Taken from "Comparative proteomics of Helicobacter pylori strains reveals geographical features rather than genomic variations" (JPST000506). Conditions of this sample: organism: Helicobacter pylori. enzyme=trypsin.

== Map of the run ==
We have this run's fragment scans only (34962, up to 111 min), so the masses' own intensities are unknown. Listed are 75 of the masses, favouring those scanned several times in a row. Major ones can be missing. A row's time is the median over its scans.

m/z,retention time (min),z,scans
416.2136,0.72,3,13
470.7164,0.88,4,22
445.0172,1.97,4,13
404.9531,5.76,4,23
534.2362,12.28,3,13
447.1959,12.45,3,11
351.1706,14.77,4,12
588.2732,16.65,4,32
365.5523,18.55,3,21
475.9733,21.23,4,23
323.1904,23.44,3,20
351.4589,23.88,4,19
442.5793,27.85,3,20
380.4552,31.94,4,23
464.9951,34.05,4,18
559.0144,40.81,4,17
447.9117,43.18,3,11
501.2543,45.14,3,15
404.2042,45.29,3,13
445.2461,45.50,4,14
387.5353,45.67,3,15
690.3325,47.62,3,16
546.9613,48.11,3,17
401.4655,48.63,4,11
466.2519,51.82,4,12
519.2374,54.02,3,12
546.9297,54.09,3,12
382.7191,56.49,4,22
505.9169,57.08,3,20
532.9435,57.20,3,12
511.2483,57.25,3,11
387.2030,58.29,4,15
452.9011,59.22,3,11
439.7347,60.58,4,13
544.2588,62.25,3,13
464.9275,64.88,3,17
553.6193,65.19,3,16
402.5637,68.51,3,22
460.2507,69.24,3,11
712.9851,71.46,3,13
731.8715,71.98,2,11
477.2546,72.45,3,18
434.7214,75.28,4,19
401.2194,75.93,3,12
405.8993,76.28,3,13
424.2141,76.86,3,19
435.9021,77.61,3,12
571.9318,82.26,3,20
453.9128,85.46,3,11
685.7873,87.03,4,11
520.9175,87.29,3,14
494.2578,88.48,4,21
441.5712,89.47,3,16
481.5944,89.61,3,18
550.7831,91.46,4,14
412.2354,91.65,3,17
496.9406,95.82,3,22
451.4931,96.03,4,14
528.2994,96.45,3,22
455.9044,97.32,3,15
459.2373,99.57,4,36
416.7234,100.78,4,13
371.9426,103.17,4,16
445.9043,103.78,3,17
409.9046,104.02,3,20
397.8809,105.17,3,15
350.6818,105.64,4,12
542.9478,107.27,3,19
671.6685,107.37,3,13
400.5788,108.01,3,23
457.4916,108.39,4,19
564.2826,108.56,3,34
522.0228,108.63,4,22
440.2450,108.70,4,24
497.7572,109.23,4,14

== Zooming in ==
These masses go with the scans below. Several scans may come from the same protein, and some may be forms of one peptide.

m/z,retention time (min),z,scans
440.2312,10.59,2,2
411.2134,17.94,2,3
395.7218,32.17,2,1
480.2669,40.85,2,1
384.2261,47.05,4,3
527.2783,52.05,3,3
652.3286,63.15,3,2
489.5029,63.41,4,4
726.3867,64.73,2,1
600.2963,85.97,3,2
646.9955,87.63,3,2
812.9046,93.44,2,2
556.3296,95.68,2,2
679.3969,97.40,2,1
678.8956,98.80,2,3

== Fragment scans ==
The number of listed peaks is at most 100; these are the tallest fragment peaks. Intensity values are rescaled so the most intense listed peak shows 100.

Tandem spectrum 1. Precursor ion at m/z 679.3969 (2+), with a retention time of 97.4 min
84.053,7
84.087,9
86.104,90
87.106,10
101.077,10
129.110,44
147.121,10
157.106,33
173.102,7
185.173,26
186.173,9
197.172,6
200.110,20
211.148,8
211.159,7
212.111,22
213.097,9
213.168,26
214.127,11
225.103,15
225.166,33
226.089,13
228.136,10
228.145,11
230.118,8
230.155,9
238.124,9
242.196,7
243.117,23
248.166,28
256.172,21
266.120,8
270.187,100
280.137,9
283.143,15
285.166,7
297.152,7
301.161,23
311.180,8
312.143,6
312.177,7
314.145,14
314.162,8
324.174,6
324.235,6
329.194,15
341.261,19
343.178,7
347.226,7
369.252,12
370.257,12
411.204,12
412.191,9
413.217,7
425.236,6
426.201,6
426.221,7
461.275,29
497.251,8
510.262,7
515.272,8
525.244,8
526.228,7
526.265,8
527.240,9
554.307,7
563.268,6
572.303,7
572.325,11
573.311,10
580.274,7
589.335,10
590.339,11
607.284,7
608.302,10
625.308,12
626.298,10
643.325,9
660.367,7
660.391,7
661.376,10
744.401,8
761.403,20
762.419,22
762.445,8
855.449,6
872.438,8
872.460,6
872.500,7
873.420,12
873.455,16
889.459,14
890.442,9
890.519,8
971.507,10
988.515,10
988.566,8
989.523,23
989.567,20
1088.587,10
Candidate peptides:
1. GVLVVQ(deam)TAQNVTK: 85%
Protein: Large ribosomal subunit protein uL23 (rplW, P66119)
Identified fragments: 347.226: y3 | 461.275: y4 | 589.335: y5 | 660.367: y6 | 761.403: y7 | 890.442: y8 | 989.523: y9 | 1088.587: y10 | 369.252: b4 | 572.303: y5-NH3 | 744.401: y7-NH3 | 872.438: y8-H2O | 873.420: y8-NH3 | 971.507: y9-H2O

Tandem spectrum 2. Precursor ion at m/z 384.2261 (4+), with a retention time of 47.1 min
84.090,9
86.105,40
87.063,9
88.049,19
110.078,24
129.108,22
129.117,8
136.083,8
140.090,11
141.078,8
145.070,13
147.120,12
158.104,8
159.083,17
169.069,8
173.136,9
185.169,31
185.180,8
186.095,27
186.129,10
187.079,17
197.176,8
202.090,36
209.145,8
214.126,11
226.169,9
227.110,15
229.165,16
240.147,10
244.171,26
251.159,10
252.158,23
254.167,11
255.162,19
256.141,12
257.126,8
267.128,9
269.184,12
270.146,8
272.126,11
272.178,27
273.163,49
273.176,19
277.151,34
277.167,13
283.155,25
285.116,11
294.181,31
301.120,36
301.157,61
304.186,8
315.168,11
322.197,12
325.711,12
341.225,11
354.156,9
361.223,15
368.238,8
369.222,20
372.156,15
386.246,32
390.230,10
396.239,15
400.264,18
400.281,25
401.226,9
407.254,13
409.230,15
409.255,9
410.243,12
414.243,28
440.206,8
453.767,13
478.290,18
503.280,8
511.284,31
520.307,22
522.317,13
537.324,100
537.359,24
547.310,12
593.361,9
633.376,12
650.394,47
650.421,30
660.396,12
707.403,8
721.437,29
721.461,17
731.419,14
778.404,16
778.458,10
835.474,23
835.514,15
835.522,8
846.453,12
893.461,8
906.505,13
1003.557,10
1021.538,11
Candidate peptides:
1. VLSGGVDANALHRPK: 99%
Protein: Transcription termination factor Rho (rho, P56466)
Identified fragments: 400.264: y3 | 537.324: y4 | 650.421: y5 | 325.711: y5++ | 721.437: y6 | 361.223: y6++ | 835.474: y7 | 906.505: y8 | 453.767: y8++ | 1021.538: y9 | 511.284: y9++ | 520.307: y4-NH3 | 633.376: y5-NH3 | 1003.557: y9-H2O | 185.169: a2

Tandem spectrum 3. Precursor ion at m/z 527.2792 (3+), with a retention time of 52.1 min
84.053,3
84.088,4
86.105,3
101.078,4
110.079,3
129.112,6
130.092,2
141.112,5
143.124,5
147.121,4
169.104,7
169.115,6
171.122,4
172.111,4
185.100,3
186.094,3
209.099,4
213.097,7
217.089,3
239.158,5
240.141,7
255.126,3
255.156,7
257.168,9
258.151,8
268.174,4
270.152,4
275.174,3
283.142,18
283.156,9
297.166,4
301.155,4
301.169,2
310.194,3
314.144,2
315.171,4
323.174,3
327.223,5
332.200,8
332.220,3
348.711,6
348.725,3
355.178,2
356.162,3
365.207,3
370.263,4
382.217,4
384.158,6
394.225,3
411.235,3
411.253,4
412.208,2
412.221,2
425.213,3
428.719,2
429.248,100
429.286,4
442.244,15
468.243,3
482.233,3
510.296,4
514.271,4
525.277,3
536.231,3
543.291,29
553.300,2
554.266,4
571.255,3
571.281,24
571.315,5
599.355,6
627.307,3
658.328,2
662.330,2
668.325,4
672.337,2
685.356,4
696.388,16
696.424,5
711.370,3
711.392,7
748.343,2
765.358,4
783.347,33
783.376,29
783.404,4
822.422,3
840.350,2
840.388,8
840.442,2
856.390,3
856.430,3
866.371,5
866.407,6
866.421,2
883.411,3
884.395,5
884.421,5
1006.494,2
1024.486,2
Candidate peptides:
1. GLRDEPDTPAVPGQK: 99%
Protein: Nitrogen fixation protein NifU (F7218_00595, A0A7K1NYC8)
Identified fragments: 275.174: y2 | 332.200: y3 | 429.248: y4 | 599.355: y6 | 348.711: y7++ | 627.307: y12++ | 442.244: b4 | 571.281: b5 | 668.325: b6 | 783.376: b7 | 884.421: b8 | 258.151: y2-NH3 | 315.171: y3-NH3 | 411.235: y4-H2O | 412.221: y4-NH3 | 310.194: b3-NH3 | 425.213: b4-NH3 | 554.266: b5-NH3 | 765.358: b7-H2O | 866.407: b8-H2O | 482.233: b9-H2O++ | 543.291: a5 | 283.142: int. PGQ

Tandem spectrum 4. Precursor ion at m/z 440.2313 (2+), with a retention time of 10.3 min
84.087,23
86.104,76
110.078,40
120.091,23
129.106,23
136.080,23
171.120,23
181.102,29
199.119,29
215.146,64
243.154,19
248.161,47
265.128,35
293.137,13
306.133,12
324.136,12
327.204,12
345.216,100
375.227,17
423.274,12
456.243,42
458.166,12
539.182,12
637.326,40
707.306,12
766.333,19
Candidate peptides:
1. LEYEPTK: 80%
Protein: Transcription termination factor Rho (rho, P56466), if the peptide is right
Identified fragments: 248.161: y2 | 345.216: y3 | 637.326: y5 | 327.204: y3-H2O | 456.243: y4-H2O

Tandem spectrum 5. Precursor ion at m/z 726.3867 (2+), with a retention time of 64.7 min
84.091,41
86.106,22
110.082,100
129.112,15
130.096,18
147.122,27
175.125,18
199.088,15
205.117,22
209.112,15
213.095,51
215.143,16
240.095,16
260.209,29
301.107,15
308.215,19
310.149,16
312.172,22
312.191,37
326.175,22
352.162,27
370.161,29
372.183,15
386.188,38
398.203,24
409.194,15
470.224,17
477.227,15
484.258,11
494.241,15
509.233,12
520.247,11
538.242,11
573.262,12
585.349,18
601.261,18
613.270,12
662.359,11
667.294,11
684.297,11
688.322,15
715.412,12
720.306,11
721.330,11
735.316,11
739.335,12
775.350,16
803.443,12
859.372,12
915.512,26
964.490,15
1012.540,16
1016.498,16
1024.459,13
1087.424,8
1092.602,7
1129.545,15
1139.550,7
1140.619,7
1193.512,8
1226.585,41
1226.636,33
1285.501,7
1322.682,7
Candidate peptides:
1. KPPLIQSFNDHR: 90%
Protein: S1 RNA-binding domain-containing protein (HG562_05100, A0AAE7P4V0)
Identified fragments: 688.322: y5 | 775.350: y6 | 1016.498: y8 | 1226.636: y10 | 662.359: y11++ | 1140.619: b10 | 409.194: y3-H2O

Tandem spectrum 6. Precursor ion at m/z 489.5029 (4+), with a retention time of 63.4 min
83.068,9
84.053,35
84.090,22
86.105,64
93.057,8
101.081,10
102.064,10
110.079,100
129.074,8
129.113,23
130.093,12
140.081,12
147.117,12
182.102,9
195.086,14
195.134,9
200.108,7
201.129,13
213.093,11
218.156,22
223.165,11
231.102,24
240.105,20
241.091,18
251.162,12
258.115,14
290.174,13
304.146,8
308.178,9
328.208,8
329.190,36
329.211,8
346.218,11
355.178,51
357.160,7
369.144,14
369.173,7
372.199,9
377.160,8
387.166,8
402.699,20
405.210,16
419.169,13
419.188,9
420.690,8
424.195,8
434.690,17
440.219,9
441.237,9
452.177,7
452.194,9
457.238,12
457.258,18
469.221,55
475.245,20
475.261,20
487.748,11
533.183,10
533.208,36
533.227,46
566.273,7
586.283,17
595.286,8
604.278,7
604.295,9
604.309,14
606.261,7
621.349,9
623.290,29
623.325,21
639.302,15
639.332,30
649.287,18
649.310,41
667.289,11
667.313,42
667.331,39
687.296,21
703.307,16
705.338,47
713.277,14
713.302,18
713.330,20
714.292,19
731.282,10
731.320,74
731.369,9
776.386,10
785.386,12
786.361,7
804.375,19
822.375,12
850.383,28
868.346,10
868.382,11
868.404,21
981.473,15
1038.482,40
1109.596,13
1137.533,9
Candidate peptides:
1. RM(ox)DNPTHLGVITEEQAK: 99%
Protein: Nitrogen fixation protein NifU (F7218_00595, A0A7K1NYC8)
Identified fragments: 475.245: y4 | 604.295: y5 | 705.338: y6 | 304.146: b2 | 419.169: b3 | 533.208: b4 | 731.320: b6 | 868.382: b7 | 434.690: b7++ | 981.473: b8 | 1038.482: b9 | 1137.533: b10 | 457.238: y4-H2O | 586.283: y5-H2O | 604.309: y11-NH3++ | 566.273: b5-CH4SO | 667.313: b6-CH4SO | 713.302: b6-H2O | 714.292: b6-NH3 | 357.160: b6-H2O++ | 804.375: b7-CH4SO | 667.331: b12-H2O++ | 129.113: a1

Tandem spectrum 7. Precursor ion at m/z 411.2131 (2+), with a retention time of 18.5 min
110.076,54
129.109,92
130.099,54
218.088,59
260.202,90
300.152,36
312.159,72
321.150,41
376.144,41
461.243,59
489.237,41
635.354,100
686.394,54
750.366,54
Candidate peptides:
1. ADIM(ox)DIK: 98%
Protein: Large ribosomal subunit protein uL23 (rplW, P66119)
Identified fragments: 260.202: y2 | 635.354: y5 | 750.366: y6 | 300.152: b3 | 489.237: int. IM(ox)DI

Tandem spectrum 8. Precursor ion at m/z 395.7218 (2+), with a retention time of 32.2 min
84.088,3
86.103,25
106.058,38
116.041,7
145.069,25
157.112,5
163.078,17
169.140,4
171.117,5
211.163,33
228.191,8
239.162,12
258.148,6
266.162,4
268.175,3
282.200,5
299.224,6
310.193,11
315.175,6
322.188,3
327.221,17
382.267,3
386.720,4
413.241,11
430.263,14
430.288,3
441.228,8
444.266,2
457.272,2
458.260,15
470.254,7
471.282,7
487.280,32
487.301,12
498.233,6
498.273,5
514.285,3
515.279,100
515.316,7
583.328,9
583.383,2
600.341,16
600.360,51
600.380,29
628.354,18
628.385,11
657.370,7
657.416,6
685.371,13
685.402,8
Candidate peptides:
1. RVAMGLGS: 95%
Protein: ATP F0F1 synthase subunit B (HGK51_05410, A0ABD7CD05)
Identified fragments: 458.260: b4 | 515.279: b5 | 628.354: b6 | 685.371: b7 | 258.148: y3-H2O | 310.193: b3-NH3 | 441.228: b4-NH3 | 299.224: a3 | 487.280: a5

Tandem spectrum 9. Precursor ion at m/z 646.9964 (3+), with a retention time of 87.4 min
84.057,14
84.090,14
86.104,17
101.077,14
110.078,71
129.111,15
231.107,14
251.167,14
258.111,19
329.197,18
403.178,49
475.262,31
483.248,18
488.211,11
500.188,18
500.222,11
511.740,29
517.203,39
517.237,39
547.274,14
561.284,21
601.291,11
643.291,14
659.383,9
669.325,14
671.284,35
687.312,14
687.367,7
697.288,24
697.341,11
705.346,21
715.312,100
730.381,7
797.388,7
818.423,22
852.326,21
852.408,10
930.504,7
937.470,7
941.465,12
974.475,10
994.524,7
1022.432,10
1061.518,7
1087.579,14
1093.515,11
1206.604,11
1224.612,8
Candidate peptides:
1. RMDNPTHLGVITEEQAK: 90%
Protein: Nitrogen fixation protein NifU (F7218_00595, A0A7K1NYC8)
Identified fragments: 705.346: y6 | 818.423: y7 | 1087.579: y10 | 403.178: b3 | 715.312: b6 | 511.740: b9++ | 561.284: b10++ | 797.388: b14++ | 500.188: b4-NH3 | 852.408: b15-H2O++

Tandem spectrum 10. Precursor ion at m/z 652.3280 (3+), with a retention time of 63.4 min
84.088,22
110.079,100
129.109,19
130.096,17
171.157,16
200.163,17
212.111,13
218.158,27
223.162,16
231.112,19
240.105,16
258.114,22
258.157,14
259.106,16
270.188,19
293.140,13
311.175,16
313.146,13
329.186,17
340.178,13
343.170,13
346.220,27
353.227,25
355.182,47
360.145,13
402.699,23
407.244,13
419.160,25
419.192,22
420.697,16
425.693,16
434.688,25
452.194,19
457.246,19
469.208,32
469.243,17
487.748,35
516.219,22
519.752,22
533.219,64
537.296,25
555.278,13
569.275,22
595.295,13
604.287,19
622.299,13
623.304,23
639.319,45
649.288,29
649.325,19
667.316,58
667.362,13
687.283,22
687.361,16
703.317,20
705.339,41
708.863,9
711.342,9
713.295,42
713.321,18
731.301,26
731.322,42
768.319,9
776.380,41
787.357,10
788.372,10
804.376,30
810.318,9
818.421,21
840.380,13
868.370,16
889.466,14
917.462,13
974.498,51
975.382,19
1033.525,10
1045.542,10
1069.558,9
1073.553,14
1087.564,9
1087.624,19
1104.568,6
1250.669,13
Same neutral mass as scan 6, in a different charge state and at about the same time. Recurring here: scan 6's b4, b6, b7, b7++, y5 and y6.
Candidate peptides:
1. RM(ox)DNPTHLGVITEEQAK: 99%
Protein: Nitrogen fixation protein NifU (F7218_00595, A0A7K1NYC8)
Identified fragments: 604.287: y5 | 705.339: y6 | 818.421: y7 | 974.498: y9 | 533.219: b4 | 731.322: b6 | 868.370: b7 | 434.688: b7++ | 519.752: b9++ | 569.275: b10++ | 329.186: y3-NH3 | 457.246: y4-H2O | 667.316: b6-CH4SO | 713.295: b6-H2O | 804.376: b7-CH4SO | 425.693: b7-H2O++ | 703.317: a6 | 840.380: a7

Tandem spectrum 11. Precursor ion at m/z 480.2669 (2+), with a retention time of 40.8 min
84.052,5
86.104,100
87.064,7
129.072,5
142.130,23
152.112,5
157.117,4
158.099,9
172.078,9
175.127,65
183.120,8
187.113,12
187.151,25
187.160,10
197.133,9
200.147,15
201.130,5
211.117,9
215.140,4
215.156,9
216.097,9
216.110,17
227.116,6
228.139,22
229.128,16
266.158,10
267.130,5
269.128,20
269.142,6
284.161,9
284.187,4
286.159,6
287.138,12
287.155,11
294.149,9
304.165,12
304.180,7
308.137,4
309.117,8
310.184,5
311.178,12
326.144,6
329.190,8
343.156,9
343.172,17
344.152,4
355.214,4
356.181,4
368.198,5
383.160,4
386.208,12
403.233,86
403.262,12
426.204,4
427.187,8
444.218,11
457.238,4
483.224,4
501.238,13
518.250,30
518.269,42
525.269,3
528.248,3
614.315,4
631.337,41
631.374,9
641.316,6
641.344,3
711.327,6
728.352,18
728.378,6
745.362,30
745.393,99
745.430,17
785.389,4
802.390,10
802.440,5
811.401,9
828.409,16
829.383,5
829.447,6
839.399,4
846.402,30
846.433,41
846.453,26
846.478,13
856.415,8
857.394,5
Candidate peptides:
1. ITNLDVER: 99%
Protein: Nitrogen fixation protein NifU (F7218_00595, A0A7K1NYC8)
Identified fragments: 304.165: y2 | 403.233: y3 | 518.250: y4 | 631.337: y5 | 745.393: y6 | 846.433: y7 | 215.140: b2 | 785.389: b7 | 287.138: y2-NH3 | 386.208: y3-NH3 | 501.238: y4-NH3 | 614.315: y5-NH3 | 728.352: y6-NH3 | 828.409: y7-H2O

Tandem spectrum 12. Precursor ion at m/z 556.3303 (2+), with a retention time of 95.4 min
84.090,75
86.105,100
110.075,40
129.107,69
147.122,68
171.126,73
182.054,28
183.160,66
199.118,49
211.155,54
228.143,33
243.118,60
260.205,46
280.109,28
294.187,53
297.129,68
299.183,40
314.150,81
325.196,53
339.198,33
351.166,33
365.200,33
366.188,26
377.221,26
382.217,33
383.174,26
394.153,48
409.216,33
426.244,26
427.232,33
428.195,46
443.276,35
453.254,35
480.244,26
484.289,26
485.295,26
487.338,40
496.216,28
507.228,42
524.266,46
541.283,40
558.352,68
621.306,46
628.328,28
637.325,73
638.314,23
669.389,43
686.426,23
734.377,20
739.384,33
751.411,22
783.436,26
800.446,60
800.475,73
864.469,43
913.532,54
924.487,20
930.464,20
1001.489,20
Candidate peptides:
1. TPLNQANILK: 99%
Protein: S-adenosylmethionine:tRNA ribosyltransferase-isomerase (queA, A0AAE7PIL4)
Identified fragments: 487.338: y4 | 558.352: y5 | 686.426: y6 | 800.475: y7 | 913.532: y8 | 426.244: b4 | 739.384: b7 | 669.389: y6-NH3 | 783.436: y7-NH3 | 294.187: b3-H2O | 409.216: b4-NH3

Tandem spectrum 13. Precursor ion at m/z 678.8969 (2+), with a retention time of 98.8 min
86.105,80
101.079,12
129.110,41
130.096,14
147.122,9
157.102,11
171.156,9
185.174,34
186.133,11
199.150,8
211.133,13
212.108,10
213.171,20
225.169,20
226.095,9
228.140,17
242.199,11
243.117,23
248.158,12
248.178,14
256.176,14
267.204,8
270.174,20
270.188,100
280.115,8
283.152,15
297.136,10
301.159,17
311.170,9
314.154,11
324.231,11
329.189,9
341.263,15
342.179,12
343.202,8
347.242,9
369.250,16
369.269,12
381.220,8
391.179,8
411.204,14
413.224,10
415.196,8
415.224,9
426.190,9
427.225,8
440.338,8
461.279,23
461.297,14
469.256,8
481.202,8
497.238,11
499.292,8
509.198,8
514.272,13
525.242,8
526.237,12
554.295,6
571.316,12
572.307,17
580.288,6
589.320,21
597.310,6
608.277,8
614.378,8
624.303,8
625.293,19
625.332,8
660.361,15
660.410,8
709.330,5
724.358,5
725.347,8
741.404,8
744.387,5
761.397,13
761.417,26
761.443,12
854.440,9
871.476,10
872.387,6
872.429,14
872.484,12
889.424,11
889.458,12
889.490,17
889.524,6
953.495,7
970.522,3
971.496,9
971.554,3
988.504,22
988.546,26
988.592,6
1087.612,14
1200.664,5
Relative to scan 1, this peptide measures about 1.00 Da lighter. Shared peaks include scan 1's b4, y4, y6 and y7. Moved by the same mass: scan 1's y8 to 889.458, y9 to 988.546, y10 to 1087.612.
Candidate peptides:
1. GVLVVQTAQNVTK: 99%
Protein: Large ribosomal subunit protein uL23 (rplW, P66119)
Identified fragments: 248.158: y2 | 461.279: y4 | 589.320: y5 | 660.361: y6 | 761.417: y7 | 889.458: y8 | 988.546: y9 | 1087.612: y10 | 369.250: b4 | 571.316: y5-H2O | 572.307: y5-NH3 | 744.387: y7-NH3 | 871.476: y8-H2O | 970.522: y9-H2O

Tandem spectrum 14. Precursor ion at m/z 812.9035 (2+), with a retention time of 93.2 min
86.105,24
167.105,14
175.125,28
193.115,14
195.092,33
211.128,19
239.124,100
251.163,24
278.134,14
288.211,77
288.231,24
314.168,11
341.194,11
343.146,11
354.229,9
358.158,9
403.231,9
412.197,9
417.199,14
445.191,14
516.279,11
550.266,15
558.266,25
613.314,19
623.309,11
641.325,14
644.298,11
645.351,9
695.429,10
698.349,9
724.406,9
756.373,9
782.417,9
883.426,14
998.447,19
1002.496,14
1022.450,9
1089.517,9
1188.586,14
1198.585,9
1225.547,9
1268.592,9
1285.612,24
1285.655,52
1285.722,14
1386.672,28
Candidate peptides:
1. THTPVSGYHIEDLR: 99%
Protein: Transcription termination factor Rho (rho, P56466)
Identified fragments: 403.231: y3 | 645.351: y5 | 782.417: y6 | 1002.496: y8 | 1089.517: y9 | 1188.586: y10 | 1285.655: y11 | 1386.672: y12 | 623.309: b6

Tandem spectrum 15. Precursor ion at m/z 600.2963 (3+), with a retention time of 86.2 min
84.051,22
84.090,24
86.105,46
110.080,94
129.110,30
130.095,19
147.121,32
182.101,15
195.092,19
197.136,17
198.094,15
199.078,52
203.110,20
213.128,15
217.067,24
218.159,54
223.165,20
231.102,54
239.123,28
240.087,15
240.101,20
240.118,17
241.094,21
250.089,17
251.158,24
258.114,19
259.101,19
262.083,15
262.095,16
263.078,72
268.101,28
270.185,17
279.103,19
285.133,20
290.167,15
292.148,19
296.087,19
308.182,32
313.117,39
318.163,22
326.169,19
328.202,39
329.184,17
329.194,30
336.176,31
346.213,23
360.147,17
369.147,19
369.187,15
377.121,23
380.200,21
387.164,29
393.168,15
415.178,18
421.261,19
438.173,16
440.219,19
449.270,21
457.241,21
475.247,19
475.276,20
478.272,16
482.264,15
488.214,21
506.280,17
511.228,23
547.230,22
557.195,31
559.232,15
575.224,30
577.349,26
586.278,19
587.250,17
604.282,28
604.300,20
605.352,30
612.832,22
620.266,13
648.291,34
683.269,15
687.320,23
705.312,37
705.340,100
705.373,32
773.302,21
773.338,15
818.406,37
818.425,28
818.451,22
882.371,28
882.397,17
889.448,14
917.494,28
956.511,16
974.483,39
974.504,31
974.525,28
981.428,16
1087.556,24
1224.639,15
Relative to scan 10, the neutral mass is about 156.10 Da lighter. Recurring here: scan 10's y5, y6 and y7. Moved by the same mass: that scan's b6 to 575.224 (b5 here).
Candidate peptides:
1. M(ox)DNPTHLGVITEEQAK: 99%
Protein: Nitrogen fixation protein NifU (F7218_00595, A0A7K1NYC8)
Identified fragments: 346.213: y3 | 475.247: y4 | 604.300: y5 | 705.340: y6 | 818.425: y7 | 917.494: y8 | 974.525: y9 | 1224.639: y11 | 612.832: y11++ | 575.224: b5 | 882.371: b8 | 981.428: b9 | 329.184: y3-NH3 | 457.241: y4-H2O | 586.278: y5-H2O | 687.320: y6-H2O | 956.511: y9-H2O | 557.195: b5-H2O

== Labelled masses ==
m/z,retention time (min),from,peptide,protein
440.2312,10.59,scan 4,LEYEPTK (uncertain),"rho, if the peptide is right"
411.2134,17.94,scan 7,ADIM(ox)DIK,rplW
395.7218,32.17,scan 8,RVAMGLGS,ATP F0F1 synthase subunit B (A0ABD7CD05)
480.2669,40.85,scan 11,ITNLDVER,Nitrogen fixation protein NifU (A0A7K1NYC8)
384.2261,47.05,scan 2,VLSGGVDANALHRPK,rho
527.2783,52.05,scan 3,GLRDEPDTPAVPGQK,Nitrogen fixation protein NifU (A0A7K1NYC8)
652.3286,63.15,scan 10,RM(ox)DNPTHLGVITEEQAK,Nitrogen fixation protein NifU (A0A7K1NYC8)
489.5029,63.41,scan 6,RM(ox)DNPTHLGVITEEQAK,Nitrogen fixation protein NifU (A0A7K1NYC8)
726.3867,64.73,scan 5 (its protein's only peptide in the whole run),KPPLIQSFNDHR,S1 RNA-binding domain-containing protein (A0AAE7P4V0) (rests on one peptide)
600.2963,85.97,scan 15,M(ox)DNPTHLGVITEEQAK,Nitrogen fixation protein NifU (A0A7K1NYC8)
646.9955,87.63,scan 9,RMDNPTHLGVITEEQAK,Nitrogen fixation protein NifU (A0A7K1NYC8)
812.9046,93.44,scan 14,THTPVSGYHIEDLR,rho
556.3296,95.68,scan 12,TPLNQANILK,queA
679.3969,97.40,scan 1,GVLVVQ(deam)TAQNVTK,rplW
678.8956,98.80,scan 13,GVLVVQTAQNVTK,rplW

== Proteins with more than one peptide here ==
- Scans 1, 7 and 13: 2 peptides of Large ribosomal subunit protein uL23 (rplW, P66119). These scans cover residues 2-8 and 23-35 of its 93 residues.
- Scans 2 and 14: 2 peptides of Transcription termination factor Rho (rho, P56466). These scans cover residues 16-29 and 303-317 of its 438 residues. Scan 4 may belong here too.
- Scans 3, 6, 9, 10, 11 and 15: 4 peptides of Nitrogen fixation protein NifU (F7218_00595, A0A7K1NYC8). These scans cover residues 22-38 and 106-128 of its 326 residues.